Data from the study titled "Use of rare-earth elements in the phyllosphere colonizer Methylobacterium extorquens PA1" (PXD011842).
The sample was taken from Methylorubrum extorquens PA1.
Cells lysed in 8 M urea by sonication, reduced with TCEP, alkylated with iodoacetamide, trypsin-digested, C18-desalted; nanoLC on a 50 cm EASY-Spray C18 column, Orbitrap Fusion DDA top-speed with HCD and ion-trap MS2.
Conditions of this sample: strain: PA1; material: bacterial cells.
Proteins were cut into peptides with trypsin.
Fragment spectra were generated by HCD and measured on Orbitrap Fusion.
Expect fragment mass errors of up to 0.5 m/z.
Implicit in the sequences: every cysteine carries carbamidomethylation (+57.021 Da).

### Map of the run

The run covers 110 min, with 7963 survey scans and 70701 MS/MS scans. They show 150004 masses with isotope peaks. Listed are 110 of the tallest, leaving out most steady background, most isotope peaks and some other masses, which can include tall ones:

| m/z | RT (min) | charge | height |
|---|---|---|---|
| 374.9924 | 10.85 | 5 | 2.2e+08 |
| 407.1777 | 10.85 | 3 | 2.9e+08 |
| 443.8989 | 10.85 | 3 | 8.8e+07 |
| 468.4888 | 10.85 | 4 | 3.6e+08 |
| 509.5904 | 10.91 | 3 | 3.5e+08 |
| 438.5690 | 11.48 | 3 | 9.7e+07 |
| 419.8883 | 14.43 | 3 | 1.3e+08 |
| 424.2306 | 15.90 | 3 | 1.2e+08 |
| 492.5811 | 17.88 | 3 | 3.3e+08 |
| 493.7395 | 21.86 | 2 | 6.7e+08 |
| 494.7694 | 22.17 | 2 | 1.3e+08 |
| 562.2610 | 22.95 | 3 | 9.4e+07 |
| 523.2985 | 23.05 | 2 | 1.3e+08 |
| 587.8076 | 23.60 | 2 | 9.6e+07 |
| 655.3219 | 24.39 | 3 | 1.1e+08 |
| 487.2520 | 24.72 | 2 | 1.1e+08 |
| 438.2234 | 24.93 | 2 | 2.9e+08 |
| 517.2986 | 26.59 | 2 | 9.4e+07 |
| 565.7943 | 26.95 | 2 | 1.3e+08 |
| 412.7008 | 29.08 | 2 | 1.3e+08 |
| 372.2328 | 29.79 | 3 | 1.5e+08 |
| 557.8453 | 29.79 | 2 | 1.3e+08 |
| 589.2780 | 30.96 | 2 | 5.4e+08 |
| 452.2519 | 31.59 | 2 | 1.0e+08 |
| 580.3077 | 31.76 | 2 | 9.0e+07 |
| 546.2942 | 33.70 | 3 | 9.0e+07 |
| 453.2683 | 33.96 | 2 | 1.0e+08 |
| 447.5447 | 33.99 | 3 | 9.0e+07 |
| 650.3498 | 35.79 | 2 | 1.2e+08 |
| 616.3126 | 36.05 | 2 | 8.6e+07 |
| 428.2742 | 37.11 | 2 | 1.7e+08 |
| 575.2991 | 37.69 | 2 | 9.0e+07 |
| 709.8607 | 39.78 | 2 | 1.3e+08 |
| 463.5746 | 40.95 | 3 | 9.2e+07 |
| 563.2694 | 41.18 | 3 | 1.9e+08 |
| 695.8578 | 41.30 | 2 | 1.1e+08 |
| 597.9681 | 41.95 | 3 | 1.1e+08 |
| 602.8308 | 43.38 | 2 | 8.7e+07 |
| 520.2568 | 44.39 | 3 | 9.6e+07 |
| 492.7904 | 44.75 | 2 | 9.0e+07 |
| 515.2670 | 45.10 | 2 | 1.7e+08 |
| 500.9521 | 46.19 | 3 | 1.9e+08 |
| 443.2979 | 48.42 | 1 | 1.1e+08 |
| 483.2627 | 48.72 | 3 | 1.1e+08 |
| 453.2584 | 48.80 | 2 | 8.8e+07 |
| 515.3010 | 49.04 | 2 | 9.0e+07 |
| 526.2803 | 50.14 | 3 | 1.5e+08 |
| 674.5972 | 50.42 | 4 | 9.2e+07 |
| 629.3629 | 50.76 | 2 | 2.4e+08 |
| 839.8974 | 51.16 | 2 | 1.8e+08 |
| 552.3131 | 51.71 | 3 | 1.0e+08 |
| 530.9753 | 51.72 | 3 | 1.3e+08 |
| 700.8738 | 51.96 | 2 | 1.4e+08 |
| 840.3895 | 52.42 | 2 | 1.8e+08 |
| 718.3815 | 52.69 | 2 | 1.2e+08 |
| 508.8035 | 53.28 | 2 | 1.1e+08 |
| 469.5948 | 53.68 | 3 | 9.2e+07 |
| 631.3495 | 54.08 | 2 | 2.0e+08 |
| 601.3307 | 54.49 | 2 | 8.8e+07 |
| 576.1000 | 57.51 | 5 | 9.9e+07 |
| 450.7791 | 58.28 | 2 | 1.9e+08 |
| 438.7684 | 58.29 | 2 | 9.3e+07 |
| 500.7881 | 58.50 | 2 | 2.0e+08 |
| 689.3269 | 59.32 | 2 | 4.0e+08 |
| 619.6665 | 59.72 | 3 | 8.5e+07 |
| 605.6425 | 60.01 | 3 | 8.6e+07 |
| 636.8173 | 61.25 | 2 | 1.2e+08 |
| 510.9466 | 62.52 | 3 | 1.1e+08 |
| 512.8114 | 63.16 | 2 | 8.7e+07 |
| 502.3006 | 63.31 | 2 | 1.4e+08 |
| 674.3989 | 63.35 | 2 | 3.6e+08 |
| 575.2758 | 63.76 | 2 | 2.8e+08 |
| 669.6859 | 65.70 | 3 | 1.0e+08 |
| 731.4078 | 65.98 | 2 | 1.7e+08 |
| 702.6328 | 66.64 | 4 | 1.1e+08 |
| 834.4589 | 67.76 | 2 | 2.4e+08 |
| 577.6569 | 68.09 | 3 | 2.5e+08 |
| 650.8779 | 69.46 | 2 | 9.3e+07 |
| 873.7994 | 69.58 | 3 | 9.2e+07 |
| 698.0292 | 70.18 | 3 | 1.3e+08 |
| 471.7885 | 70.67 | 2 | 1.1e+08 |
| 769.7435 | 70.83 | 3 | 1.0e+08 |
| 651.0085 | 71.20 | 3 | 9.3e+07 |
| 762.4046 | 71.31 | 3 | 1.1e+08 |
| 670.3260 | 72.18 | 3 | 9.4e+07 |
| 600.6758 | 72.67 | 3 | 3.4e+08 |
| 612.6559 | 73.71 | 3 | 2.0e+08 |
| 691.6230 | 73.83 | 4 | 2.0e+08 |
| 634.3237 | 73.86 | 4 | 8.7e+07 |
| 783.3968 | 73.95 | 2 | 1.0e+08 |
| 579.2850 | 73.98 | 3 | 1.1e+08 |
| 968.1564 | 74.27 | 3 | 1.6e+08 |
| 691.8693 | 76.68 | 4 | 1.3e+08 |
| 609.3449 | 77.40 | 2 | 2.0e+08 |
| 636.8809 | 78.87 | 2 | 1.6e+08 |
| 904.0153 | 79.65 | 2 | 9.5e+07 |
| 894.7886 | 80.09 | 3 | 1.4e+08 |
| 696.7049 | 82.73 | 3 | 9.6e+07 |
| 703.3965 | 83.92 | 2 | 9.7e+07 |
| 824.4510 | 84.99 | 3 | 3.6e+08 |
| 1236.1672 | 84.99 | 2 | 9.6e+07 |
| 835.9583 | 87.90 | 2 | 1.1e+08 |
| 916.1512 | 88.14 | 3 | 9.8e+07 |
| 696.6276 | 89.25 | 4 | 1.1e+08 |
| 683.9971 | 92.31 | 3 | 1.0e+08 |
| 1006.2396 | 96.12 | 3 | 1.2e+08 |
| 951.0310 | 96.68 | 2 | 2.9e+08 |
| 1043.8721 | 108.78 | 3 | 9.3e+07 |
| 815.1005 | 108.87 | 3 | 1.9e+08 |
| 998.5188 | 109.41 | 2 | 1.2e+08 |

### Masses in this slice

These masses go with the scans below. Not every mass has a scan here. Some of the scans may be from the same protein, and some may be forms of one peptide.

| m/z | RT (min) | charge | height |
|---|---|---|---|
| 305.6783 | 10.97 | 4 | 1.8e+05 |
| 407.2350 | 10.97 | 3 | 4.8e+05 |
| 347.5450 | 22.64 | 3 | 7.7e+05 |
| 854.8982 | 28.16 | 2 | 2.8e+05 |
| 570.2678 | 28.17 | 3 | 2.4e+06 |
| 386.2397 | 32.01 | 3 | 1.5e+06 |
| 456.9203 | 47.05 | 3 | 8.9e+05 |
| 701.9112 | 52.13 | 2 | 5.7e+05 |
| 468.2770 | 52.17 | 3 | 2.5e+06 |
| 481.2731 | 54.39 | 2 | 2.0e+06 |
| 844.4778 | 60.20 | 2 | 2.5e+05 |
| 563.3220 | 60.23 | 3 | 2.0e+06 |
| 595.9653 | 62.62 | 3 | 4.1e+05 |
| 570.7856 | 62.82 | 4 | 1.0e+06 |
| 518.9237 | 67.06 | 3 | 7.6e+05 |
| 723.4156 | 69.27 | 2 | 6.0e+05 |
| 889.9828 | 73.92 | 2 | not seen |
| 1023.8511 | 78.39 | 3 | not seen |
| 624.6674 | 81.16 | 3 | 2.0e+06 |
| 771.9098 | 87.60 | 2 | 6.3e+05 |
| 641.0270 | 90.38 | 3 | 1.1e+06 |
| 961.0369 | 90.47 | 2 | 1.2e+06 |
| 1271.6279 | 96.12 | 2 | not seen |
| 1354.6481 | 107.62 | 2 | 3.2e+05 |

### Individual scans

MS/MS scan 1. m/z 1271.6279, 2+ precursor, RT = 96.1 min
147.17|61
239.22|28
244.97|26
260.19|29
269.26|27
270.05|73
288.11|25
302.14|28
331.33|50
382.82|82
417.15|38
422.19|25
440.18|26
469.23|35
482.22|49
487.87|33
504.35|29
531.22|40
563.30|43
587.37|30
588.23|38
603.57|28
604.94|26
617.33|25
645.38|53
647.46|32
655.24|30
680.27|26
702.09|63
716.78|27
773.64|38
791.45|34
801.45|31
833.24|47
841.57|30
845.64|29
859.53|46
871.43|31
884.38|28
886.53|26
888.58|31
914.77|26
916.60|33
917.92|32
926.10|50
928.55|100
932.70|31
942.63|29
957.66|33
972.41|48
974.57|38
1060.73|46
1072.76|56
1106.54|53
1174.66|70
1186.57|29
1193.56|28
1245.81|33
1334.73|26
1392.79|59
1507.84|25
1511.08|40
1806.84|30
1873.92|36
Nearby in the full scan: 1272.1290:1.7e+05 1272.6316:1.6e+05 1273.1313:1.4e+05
ID: LVDATFADVAFFANSGAEANEAAIK [99%]
Marked peaks: 147.17 y1, 260.19 y2, 331.33 y3, 645.38 y6, 647.46 b6, 845.64 y8, 916.60 y9, 1060.73 y11, 1072.76 y21++, 1174.66 y12, 1245.81 y13, 1392.79 y14, 1806.84 y18-H2O

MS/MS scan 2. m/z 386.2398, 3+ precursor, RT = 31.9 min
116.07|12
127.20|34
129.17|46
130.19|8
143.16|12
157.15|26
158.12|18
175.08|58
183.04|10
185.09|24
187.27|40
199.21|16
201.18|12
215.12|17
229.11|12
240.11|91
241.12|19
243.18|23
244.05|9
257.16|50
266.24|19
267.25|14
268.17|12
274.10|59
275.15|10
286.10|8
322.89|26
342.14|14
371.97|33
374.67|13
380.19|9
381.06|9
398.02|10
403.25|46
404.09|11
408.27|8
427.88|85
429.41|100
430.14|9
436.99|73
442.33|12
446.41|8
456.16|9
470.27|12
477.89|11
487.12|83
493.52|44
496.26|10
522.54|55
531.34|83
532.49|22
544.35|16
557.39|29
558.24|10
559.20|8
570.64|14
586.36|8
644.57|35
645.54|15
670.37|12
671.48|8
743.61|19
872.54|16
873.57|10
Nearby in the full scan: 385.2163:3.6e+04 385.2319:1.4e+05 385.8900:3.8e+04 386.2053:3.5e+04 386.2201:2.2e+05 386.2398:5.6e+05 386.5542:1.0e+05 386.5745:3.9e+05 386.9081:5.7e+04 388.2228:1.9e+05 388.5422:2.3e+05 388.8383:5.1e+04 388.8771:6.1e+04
ID: TVVEALGLARK [35%]; other [65%]
Marked peaks: 129.17 y1-H2O, 183.04 b2-H2O, 201.18 b2, 427.88 b9++, 429.41 y8++ or b4, 487.12 y4, 544.35 y5, 670.37 b7

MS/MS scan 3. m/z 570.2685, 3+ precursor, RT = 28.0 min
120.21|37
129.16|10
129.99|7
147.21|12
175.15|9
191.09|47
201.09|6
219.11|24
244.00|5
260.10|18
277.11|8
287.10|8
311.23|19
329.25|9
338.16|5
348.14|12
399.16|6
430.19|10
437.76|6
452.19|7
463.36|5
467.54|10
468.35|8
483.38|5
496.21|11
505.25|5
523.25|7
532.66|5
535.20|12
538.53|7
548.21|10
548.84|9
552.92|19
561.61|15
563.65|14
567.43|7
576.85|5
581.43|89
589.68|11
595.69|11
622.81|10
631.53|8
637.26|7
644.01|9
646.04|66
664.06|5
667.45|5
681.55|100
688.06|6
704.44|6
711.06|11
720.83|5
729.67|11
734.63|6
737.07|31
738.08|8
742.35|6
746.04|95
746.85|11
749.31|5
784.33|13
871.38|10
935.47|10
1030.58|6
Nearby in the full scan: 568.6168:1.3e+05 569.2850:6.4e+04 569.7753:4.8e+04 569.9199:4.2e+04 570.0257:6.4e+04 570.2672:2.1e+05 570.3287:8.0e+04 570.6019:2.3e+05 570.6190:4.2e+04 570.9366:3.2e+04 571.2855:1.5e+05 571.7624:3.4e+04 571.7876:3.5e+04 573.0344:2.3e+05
ID: AFEAEGGGSSGADRLER [99%]
Marked peaks: 120.21 Imm-F, 175.15 y1, 191.09 a2, 201.09 b2-H2O, 219.11 b2, 287.10 y2-NH3 or y4++, 348.14 b3, 399.16 y3-H2O, 452.19 y8++, 496.21 y9++, 548.21 b5, 552.92 y11++, 581.43 y12++, 646.04 y13++, 681.55 y14++, 737.07 y15-H2O++, 742.35 y6-NH3, 746.04 y15++

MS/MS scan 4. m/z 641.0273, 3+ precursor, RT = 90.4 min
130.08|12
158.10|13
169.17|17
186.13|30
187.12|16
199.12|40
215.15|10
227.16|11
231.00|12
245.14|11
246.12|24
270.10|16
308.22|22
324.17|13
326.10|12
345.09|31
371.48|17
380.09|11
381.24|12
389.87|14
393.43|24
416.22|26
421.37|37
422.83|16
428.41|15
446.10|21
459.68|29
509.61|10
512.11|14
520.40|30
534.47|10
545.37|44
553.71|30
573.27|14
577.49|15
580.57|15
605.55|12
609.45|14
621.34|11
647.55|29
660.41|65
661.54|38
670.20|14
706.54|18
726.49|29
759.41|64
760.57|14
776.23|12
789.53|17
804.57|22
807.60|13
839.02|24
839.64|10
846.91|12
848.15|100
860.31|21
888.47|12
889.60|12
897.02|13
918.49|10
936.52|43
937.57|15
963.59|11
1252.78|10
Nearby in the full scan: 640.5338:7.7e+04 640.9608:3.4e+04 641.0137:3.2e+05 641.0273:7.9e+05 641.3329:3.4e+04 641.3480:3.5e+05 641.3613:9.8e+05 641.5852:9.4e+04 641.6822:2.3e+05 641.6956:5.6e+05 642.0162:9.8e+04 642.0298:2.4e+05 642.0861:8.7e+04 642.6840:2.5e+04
ID: LLPPLIVGETEVDEAVAR [99%]
Marked peaks: 158.10 y1-NH3, 199.12 a2, 227.16 b2, 246.12 y2, 324.17 b3, 345.09 y3, 416.22 y4, 421.37 b4, 534.47 b5, 545.37 y5, 647.55 b6, 660.41 y6, 759.41 y7, 760.57 y7 iso1, 848.15 y16++, 888.47 y8

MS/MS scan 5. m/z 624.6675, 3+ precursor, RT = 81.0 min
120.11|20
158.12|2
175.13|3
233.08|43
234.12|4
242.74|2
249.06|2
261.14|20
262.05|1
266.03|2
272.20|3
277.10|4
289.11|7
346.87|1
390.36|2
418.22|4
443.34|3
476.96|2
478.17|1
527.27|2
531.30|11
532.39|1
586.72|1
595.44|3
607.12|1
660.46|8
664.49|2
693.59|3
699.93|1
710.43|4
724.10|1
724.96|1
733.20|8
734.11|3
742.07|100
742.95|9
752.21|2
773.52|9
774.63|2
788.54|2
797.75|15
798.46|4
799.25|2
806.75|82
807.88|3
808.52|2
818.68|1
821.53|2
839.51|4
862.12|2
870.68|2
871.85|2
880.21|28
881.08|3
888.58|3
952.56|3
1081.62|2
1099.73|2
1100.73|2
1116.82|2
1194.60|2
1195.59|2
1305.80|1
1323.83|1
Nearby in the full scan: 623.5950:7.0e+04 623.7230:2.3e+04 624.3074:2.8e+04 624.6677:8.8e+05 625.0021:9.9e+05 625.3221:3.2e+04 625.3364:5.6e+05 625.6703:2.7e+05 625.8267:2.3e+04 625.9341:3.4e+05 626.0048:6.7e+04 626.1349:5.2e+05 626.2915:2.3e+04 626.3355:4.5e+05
ID: LFEPLRLDDLELENR [99%]
Marked peaks: 120.11 Imm-F, 175.13 y1, 233.08 a2, 261.14 b2, 272.20 y2-NH3, 289.11 y2, 390.36 b3, 418.22 y3, 531.30 y4, 532.39 y4 iso1, 660.46 y5, 693.59 y11++, 733.20 y12-H2O++, 742.07 y12++, 773.52 y6, 774.63 y6 iso1, 797.75 y13-H2O++ or y13-NH3++, 806.75 y13++, 880.21 y14++, 888.58 y7, 1099.73 b9, 1100.73 b9 iso1, 1194.60 b10-H2O, 1195.59 b10-H2O iso1

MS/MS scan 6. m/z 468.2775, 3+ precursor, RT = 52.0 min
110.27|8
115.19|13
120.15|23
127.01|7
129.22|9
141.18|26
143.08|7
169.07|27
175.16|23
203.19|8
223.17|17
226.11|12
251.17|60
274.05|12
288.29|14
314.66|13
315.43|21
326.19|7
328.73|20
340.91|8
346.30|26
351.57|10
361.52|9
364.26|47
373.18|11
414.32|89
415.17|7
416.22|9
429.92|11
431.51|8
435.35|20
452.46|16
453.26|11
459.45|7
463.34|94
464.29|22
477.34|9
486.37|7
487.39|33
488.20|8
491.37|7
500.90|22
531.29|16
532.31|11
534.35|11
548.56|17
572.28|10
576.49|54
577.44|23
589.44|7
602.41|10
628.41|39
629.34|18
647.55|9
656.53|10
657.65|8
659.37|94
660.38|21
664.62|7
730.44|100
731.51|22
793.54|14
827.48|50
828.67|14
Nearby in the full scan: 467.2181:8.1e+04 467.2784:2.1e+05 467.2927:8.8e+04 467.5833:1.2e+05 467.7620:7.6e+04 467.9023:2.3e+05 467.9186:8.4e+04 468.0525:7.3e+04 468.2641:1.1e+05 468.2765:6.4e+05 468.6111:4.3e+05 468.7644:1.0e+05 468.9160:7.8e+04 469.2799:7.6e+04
ID: HLLVIPAGDNVVR [99%]
Marked peaks: 175.16 y1, 223.17 a2, 251.17 b2, 346.30 b3-H2O, 364.26 b3, 373.18 y3 or b7++, 414.32 y8++, 435.35 a4, 463.34 b4, 464.29 b4 iso1, 487.39 y4, 488.20 y4 iso1, 576.49 b5, 577.44 b5 iso1, 602.41 y5, 659.37 y6, 660.38 y6 iso1, 730.44 y7, 731.51 y7 iso1, 827.48 y8, 828.67 y8 iso1

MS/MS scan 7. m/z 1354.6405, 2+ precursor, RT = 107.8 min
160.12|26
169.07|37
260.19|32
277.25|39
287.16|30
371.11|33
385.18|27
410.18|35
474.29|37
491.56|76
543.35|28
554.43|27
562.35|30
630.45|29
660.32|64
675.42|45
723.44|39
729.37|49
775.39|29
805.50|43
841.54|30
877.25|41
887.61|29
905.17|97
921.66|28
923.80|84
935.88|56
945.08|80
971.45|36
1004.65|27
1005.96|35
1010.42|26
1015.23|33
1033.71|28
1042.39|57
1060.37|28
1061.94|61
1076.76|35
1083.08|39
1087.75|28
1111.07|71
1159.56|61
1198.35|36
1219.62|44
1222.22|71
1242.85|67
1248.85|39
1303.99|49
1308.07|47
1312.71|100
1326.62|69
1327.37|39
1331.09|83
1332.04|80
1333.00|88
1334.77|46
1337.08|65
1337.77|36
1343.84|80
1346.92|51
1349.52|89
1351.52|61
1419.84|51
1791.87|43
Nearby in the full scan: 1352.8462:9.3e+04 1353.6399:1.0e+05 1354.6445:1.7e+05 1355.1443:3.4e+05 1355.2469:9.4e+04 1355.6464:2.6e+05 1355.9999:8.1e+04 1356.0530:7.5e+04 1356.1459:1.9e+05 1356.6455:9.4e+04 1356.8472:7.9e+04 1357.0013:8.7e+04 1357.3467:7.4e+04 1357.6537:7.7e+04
ID: VSATDWVEDGWTLDETVELACALK [90%]
Marked peaks: 169.07 b2-H2O, 260.19 y2, 474.29 b5, 562.35 y5, 660.32 b6, 675.42 y6, 1004.65 y9, 1042.39 b10-H2O, 1060.37 b10, 1248.85 y11

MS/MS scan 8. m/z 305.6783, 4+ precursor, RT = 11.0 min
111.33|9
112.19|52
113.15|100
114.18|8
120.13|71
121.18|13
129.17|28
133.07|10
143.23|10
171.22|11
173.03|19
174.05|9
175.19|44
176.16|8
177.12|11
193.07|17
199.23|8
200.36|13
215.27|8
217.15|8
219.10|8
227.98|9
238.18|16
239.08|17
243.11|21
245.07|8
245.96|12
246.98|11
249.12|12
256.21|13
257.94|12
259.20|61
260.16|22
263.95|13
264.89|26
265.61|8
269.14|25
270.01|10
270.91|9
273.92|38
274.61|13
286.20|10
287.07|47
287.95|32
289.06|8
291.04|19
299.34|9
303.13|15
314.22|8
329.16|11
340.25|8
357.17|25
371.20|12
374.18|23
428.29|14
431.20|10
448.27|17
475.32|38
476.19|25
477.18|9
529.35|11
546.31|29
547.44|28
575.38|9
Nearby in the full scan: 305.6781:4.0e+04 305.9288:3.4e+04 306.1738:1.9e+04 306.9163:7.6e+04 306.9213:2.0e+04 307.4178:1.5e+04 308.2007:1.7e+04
ID: VRDGFVATAKR [99%]
Marked peaks: 120.13 Imm-F, 175.19 y1, 238.18 b2-H2O or y4++, 256.21 b2, 273.92 y5++, 303.13 y2, 371.20 b3, 374.18 y3, 428.29 b4, 475.32 y4, 546.31 y5, 575.38 b5

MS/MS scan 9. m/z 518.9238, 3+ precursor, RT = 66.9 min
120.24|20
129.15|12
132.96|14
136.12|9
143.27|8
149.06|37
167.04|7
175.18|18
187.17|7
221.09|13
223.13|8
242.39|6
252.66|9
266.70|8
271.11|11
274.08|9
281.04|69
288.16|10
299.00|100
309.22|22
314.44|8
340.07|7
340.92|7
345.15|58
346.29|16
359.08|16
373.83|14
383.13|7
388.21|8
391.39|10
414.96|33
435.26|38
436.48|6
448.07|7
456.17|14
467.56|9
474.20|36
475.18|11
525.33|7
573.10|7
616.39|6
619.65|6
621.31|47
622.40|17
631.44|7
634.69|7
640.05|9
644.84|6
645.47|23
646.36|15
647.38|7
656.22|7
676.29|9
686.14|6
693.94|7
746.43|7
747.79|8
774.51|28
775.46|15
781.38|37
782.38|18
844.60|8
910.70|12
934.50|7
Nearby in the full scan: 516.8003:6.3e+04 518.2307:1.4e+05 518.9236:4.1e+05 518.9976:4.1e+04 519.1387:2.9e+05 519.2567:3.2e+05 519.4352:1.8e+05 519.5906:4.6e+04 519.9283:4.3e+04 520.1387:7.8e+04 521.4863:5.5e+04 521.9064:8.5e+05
ID: MRFPLECFEAVR [99%]
Marked peaks: 120.24 Imm-F, 175.18 y1, 266.70 b4++, 271.11 b2-NH3, 274.08 y2, 288.16 b2, 345.15 y3, 391.39 y6++, 435.26 b3, 456.17 y7++ or y4-H2O, 467.56 b7++, 474.20 y4, 475.18 y4 iso1, 621.31 y5, 622.40 y5 iso1, 634.69 y10++, 645.47 b5, 774.51 b6, 775.46 b6 iso1, 781.38 y6, 782.38 y6 iso1, 934.50 b7

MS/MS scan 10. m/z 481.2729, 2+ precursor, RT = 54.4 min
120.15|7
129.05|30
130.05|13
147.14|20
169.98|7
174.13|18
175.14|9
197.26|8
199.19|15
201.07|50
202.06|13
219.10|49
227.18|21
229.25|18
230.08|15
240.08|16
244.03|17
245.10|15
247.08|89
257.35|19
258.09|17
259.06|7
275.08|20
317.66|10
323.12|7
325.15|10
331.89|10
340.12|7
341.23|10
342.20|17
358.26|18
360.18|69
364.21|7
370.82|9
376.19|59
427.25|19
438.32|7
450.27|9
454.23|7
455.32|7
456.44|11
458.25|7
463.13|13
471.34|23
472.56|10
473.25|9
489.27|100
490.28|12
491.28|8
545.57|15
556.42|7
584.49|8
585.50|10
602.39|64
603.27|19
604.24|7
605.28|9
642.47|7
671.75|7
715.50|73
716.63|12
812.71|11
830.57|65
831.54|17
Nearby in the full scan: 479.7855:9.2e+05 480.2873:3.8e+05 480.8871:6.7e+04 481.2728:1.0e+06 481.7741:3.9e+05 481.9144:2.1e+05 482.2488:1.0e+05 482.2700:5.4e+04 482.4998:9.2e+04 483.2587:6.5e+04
ID: MDLLLTQK [99%]
Marked peaks: 147.14 y1, 219.10 a2, 247.08 b2, 275.08 y2, 342.20 b3-H2O, 358.26 y3-H2O or y6++, 360.18 b3, 376.19 y3, 455.32 b4-H2O, 471.34 y4-H2O, 473.25 b4, 489.27 y4, 490.28 y4 iso1, 602.39 y5, 603.27 y5 iso1, 715.50 y6, 716.63 y6 iso1, 830.57 y7, 831.54 y7 iso1

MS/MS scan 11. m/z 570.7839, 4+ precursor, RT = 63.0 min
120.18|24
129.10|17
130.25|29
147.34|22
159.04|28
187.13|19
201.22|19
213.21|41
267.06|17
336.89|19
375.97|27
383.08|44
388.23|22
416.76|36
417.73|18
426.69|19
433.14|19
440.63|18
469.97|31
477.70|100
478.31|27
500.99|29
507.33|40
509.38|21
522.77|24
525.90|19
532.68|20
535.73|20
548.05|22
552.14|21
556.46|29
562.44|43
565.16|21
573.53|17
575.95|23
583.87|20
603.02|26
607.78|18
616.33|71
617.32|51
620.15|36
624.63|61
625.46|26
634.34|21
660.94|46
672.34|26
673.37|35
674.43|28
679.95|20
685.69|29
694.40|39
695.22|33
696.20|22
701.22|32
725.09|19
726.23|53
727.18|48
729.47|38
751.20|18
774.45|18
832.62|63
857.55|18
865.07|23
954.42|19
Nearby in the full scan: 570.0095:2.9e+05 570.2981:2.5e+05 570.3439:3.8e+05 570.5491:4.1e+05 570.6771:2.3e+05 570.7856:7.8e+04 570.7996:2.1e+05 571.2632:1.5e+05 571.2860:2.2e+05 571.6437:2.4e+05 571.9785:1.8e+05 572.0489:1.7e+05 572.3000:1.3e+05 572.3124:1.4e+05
ID: TGKFFAHEWSGVTPDIMSAAK [98%]
Marked peaks: 120.18 Imm-F, 129.10 y1-H2O, 147.34 y1, 201.22 y2-NH3, 507.33 y5, 620.15 y6, 624.63 b11++, 634.34 b6-H2O, 725.09 b13++, 832.62 y8

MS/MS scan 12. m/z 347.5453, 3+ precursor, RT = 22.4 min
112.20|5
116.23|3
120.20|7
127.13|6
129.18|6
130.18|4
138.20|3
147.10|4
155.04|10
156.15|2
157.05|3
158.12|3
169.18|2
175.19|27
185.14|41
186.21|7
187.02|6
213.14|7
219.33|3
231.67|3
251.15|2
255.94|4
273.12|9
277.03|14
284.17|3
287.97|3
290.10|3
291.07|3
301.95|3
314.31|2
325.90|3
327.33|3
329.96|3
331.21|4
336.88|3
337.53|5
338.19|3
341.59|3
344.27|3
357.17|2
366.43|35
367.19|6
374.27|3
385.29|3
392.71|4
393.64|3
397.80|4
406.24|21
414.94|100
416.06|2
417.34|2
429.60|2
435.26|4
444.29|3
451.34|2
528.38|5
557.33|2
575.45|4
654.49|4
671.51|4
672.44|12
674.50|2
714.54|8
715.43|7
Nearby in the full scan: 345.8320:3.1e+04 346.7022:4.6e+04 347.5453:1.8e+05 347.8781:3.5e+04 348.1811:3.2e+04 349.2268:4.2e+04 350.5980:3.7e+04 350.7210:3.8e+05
ID: VIPGETLRR [99%]
Marked peaks: 175.19 y1, 185.14 a2, 213.14 b2, 273.12 y4++, 277.03 y7+++, 331.21 y2, 366.43 y6++, 414.94 y7++, 444.29 y3, 674.50 y5

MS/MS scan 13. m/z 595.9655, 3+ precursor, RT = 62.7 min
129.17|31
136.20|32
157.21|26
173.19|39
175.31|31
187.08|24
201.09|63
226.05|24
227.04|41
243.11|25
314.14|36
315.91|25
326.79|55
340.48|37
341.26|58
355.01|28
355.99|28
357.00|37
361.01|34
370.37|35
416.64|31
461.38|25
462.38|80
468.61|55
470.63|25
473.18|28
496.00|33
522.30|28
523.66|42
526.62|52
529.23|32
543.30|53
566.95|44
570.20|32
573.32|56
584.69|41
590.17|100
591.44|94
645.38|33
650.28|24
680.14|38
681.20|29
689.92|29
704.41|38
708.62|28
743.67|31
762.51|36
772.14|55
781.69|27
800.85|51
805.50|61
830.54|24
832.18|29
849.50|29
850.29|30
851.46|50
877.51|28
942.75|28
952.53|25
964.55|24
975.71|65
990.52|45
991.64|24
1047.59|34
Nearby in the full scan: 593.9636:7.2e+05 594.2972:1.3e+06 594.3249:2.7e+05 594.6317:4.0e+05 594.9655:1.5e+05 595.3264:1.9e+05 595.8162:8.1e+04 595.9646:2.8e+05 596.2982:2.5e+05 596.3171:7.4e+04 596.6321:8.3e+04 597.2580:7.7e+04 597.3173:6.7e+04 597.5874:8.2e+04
ID: QDMADHLGLTIETVSR [99%]
Marked peaks: 157.21 y1-H2O, 175.31 y1, 462.38 y4, 543.30 b5-H2O, 590.17 precursor-H2O+++, 591.44 y5, 704.41 y6, 772.14 y14++, 805.50 y7, 964.55 b9-NH3, 975.71 y9

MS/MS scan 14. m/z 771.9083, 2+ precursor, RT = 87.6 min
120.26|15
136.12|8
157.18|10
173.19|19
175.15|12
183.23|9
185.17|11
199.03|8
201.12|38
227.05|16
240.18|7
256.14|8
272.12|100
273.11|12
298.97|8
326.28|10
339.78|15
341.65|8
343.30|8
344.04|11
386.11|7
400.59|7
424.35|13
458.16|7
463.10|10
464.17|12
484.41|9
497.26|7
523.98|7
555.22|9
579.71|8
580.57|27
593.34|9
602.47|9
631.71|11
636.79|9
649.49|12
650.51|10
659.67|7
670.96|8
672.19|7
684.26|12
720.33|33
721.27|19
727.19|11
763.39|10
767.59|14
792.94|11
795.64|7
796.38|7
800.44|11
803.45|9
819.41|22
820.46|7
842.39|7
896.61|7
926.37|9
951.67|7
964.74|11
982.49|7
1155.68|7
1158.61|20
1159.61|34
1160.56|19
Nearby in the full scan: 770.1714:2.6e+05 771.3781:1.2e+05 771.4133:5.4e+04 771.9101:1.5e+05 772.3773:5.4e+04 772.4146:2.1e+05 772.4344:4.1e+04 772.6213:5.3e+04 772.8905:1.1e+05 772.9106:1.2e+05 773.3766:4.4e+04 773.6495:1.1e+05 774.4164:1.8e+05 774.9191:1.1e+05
ID: SLALPELVAWCGAR [99%]
Marked peaks: 157.18 y1-H2O, 173.19 a2, 175.15 y1, 183.23 b2-H2O, 201.12 b2, 272.12 b3, 463.10 y4, 579.71 y10++, 593.34 b6-H2O, 720.33 y6, 721.27 y6 iso1, 819.41 y7, 820.46 y7 iso1, 1158.61 y10

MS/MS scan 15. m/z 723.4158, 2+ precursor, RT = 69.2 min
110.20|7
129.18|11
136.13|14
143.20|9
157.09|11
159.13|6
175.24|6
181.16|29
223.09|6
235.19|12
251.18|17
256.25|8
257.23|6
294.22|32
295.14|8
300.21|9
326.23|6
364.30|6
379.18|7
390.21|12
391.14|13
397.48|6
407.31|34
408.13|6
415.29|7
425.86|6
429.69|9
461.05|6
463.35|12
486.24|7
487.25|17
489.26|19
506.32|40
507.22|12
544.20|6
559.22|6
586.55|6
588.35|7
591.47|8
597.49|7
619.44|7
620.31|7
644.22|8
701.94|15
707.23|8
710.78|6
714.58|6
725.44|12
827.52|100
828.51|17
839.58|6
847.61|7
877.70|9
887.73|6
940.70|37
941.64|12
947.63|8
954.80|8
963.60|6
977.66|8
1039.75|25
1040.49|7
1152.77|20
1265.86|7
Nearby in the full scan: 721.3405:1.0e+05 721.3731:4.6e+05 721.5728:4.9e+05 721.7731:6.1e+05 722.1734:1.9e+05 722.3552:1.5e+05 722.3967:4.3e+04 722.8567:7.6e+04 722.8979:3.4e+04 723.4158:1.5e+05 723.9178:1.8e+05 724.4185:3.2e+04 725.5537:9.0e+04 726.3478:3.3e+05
Compared with scan 6, the neutral mass is about 43.01 Da heavier. Shared peaks include scan 6's y1, y4 and y8. Moved by the same mass: that scan's b2 to 294.22, b3 to 407.31, b4 to 506.32, b5 to 619.44.
ID: (carb)-HLLVIPAGDNVVR [90%]
Marked peaks: 110.20 Imm-H, 157.09 y1-H2O, 175.24 y1, 181.16 b1, 256.25 y2-H2O, 294.22 b2, 379.18 a3, 407.31 b3, 408.13 b3 iso1, 487.25 y4, 506.32 b4, 507.22 b4 iso1, 591.47 a5, 619.44 b5, 714.58 precursor-H2O++, 827.52 y8, 828.51 y8 iso1, 940.70 y9, 1039.75 y10, 1152.77 y11, 1265.86 y12

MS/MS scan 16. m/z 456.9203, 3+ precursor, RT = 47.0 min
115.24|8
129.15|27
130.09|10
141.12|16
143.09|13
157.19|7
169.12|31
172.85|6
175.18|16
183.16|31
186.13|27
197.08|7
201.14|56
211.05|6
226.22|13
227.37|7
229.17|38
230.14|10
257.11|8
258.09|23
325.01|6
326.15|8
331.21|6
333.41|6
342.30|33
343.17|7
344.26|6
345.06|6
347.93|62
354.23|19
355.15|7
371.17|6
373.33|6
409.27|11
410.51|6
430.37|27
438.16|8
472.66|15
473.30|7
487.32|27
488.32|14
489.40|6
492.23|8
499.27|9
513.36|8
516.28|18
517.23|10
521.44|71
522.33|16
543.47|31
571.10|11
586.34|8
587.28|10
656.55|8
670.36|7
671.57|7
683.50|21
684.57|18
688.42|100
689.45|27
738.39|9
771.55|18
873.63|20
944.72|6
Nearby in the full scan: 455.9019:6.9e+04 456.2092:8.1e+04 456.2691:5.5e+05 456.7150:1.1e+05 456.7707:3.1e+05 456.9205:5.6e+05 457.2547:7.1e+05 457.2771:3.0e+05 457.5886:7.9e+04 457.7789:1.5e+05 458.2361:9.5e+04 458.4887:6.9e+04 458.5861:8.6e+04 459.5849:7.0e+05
ID: EVVPAGKPVWMR [99%]
Marked peaks: 157.19 y1-H2O, 175.18 y1, 201.14 a2, 229.17 b2, 347.93 y9+++, 430.37 b9-H2O++, 472.66 y8++, 492.23 y3, 521.44 y9++, 571.10 y10++, 670.36 y5-H2O, 688.42 y5, 689.45 y5 iso1, 873.63 y7, 944.72 y8

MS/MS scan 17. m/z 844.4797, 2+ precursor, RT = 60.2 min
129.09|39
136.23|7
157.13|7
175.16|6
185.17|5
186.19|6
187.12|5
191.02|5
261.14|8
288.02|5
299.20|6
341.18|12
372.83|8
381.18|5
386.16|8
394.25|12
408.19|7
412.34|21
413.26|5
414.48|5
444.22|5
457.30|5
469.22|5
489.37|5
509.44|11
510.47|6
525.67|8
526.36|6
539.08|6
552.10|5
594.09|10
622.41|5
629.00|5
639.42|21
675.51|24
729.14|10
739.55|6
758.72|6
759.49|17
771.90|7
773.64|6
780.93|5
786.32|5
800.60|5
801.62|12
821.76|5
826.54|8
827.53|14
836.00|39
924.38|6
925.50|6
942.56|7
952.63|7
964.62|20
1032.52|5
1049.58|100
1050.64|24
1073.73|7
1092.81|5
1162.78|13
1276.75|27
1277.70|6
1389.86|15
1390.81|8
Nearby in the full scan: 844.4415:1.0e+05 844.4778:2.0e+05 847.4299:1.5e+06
ID: GLKLNLPNTTFTAAAR [99%]
Marked peaks: 157.13 y1-H2O, 175.16 y1, 394.25 b4-H2O, 412.34 b4, 413.26 b4 iso1, 489.37 y5, 509.44 b5-NH3, 525.67 y10++, 526.36 b5, 622.41 b6-NH3, 639.42 b6, 759.49 y14++, 952.63 y9, 1032.52 y10-NH3, 1049.58 y10, 1050.64 y10 iso1, 1162.78 y11, 1276.75 y12, 1277.70 y12 iso1, 1389.86 y13, 1390.81 y13 iso1

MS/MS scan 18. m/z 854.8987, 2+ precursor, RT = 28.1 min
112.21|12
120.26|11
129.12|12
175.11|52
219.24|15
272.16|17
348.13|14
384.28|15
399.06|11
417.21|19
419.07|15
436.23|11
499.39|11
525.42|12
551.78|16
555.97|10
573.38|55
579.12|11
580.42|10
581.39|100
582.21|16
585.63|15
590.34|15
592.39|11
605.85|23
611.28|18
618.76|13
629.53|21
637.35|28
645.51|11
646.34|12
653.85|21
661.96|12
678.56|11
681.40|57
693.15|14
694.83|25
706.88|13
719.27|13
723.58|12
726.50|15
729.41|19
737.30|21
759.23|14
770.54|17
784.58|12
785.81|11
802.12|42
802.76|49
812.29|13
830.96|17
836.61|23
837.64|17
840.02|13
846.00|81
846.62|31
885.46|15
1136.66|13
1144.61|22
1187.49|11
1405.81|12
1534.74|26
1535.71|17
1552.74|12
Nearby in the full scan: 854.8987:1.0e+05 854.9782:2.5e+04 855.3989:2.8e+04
The same neutral mass as scan 3, in a different charge state and at about the same time. The peaks in common include that scan's b2, b3, y1, y12++ and y14++.
ID: AFEAEGGGSSGADRLER [99%]
Marked peaks: 120.26 Imm-F, 175.11 y1, 219.24 b2, 348.13 b3, 417.21 y3, 419.07 b4, 573.38 y4, 581.39 y12++, 681.40 y14++, 719.27 b8, 759.23 y6, 846.00 precursor-H2O++, 885.46 y8-H2O, 1144.61 y12-NH3, 1405.81 b15, 1534.74 b16, 1535.71 b16 iso1

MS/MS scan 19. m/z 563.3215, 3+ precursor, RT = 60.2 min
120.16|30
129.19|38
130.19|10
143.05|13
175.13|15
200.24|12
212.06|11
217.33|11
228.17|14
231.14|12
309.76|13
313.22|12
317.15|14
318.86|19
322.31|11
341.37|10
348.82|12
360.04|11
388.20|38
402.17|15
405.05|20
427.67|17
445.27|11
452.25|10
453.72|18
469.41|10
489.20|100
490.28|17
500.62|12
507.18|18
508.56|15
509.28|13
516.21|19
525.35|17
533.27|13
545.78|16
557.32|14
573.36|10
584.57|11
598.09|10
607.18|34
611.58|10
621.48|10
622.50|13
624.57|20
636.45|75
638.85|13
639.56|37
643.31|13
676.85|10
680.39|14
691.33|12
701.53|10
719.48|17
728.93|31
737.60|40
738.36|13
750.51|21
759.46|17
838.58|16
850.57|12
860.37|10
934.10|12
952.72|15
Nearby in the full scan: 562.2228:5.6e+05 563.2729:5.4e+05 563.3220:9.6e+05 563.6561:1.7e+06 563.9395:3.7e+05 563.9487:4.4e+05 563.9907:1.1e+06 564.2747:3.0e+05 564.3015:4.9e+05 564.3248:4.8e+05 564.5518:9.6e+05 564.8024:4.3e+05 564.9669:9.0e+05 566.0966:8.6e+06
Same neutral mass as scan 17, at another charge and at about the same time. Recurring here: scan 17's b6, y1, y5, y9, y10++ and y14++.
ID: GLKLNLPNTTFTAAAR [99%]
Marked peaks: 120.16 Imm-F, 175.13 y1, 317.15 y3, 388.20 y4, 489.20 y5, 490.28 y5 iso1, 525.35 y10++, 621.48 b6-H2O, 622.50 b6-NH3, 636.45 y6, 639.56 b6, 719.48 y7-H2O or b7-NH3, 737.60 y7, 759.46 y14++, 838.58 y8, 850.57 b8, 952.72 y9

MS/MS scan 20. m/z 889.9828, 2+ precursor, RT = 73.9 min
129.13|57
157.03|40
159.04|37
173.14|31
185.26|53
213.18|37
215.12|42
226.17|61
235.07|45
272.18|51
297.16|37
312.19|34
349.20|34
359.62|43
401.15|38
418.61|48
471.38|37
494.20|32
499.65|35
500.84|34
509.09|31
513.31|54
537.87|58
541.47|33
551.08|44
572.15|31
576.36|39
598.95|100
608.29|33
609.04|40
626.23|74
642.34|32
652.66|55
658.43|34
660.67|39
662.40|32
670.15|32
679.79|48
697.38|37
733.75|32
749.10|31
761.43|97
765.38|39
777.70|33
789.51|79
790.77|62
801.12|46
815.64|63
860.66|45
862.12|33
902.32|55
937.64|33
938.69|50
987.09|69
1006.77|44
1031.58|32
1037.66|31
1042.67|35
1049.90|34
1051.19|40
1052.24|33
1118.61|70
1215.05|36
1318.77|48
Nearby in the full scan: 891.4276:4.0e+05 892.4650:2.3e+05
ID: no peptide assigned

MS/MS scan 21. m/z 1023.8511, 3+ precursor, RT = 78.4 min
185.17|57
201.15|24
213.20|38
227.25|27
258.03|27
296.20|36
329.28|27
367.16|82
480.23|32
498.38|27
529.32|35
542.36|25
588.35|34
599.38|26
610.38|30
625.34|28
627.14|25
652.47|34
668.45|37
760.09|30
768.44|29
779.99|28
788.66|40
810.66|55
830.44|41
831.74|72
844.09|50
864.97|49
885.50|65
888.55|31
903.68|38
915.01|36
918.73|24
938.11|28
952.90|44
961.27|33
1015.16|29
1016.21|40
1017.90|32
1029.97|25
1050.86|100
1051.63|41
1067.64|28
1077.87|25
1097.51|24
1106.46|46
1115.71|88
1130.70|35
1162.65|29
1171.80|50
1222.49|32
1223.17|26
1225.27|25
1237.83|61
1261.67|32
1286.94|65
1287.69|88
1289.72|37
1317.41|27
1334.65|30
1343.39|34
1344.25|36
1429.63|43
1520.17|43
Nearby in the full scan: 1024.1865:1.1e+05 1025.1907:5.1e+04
ID: IVTALETLEAEATGPFHPDAPKEAGTFEK [90%]
Marked peaks: 185.17 a2, 213.20 b2, 258.03 y2-H2O, 296.20 b3-H2O, 498.38 b5, 599.38 a6, 610.38 y17+++ or b6-NH3, 627.14 b6, 652.47 y6, 915.01 y17++, 1015.16 y19++, 1017.90 precursor-H2O+++, 1050.86 y20++, 1162.65 y22-H2O++, 1171.80 y22++, 1222.49 y23++, 1286.94 y24++, 1289.72 y12, 1343.39 y25++, 1429.63 y27++

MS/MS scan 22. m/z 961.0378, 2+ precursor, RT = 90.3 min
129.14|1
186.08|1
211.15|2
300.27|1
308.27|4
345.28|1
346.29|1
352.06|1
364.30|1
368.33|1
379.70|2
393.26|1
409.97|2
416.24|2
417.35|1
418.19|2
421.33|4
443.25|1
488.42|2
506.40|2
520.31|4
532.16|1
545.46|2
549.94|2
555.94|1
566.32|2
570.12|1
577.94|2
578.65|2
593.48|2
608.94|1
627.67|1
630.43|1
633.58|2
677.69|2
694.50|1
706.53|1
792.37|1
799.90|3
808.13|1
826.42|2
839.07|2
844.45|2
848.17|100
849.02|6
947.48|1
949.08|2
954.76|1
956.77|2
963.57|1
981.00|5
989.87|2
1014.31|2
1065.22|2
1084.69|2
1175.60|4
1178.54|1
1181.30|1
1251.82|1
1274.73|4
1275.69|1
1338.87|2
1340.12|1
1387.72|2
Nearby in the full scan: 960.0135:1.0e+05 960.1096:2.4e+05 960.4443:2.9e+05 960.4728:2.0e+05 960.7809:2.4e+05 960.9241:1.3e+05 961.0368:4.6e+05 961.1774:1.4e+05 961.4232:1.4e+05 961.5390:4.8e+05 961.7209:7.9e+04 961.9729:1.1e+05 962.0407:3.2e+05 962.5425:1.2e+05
ID: LLPPLIVGETEVDEAVAR [99%]
Marked peaks: 421.33 b4, 799.90 y15++, 848.17 y16++, 1175.60 y11, 1274.73 y12, 1275.69 y12 iso1

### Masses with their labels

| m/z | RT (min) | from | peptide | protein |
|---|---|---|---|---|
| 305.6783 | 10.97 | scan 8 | VRDGFVATAKR | NADH:flavin oxidoreductase/NADH oxidase (A0AAX3WP54) |
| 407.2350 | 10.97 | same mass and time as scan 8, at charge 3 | VRDGFVATAKR | NADH:flavin oxidoreductase/NADH oxidase (A0AAX3WP54) |
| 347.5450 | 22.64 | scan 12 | VIPGETLRR | argD |
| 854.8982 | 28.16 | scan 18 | AFEAEGGGSSGADRLER | Uncharacterized protein (A0A1S1P7I8) |
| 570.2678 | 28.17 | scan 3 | AFEAEGGGSSGADRLER | Uncharacterized protein (A0A1S1P7I8) |
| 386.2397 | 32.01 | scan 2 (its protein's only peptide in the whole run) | TVVEALGLARK (only a guess) | AI-2E family transporter (A0AAX3WD98), if the peptide is right (rests on one peptide) |
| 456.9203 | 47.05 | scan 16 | EVVPAGKPVWMR | NADH:flavin oxidoreductase/NADH oxidase (A0AAX3WP54) |
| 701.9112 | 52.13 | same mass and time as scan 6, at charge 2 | HLLVIPAGDNVVR | argD |
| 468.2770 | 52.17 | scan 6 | HLLVIPAGDNVVR | argD |
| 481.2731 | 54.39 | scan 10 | MDLLLTQK | argD |
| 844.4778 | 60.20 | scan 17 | GLKLNLPNTTFTAAAR | argD |
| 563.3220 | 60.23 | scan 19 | GLKLNLPNTTFTAAAR | argD |
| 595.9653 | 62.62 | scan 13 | QDMADHLGLTIETVSR | Helix-turn-helix domain-containing protein (A0A2N9AVI6) |
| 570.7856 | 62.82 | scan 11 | TGKFFAHEWSGVTPDIMSAAK | argD |
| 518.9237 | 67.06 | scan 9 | MRFPLECFEAVR | NADH:flavin oxidoreductase/NADH oxidase (A0AAX3WP54) |
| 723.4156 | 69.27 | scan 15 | (carb)-HLLVIPAGDNVVR | argD |
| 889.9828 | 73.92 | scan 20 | unlabelled | - |
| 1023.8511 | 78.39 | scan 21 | IVTALETLEAEATGPFHPDAPKEAGTFEK | hemF |
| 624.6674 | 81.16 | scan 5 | LFEPLRLDDLELENR | NADH:flavin oxidoreductase/NADH oxidase (A0AAX3WP54) |
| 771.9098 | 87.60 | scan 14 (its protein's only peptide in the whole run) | SLALPELVAWCGAR | bioD (rests on one peptide) |
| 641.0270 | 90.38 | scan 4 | LLPPLIVGETEVDEAVAR | a variant or close relative of argD |
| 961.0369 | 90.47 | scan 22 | LLPPLIVGETEVDEAVAR | a variant or close relative of argD |
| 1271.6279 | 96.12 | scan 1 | LVDATFADVAFFANSGAEANEAAIK | argD |
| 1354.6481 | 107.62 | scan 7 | VSATDWVEDGWTLDETVELACALK | NADH:flavin oxidoreductase/NADH oxidase (A0AAX3WP54) |

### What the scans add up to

- Scans 1, 4, 6, 10, 11, 12, 15, 17, 19 and 22: 7 peptides of Acetylornithine aminotransferase (argD, A0A2N9AL58, Methylorubrum extorquens) or of its close relatives.
- Scans 5, 7, 8, 9 and 16: 5 peptides of NADH:flavin oxidoreductase/NADH oxidase (KEC54_12700, A0AAX3WP54, Methylorubrum extorquens). These scans cover residues 5-19, 157-167 and 209-256 of its 372 residues.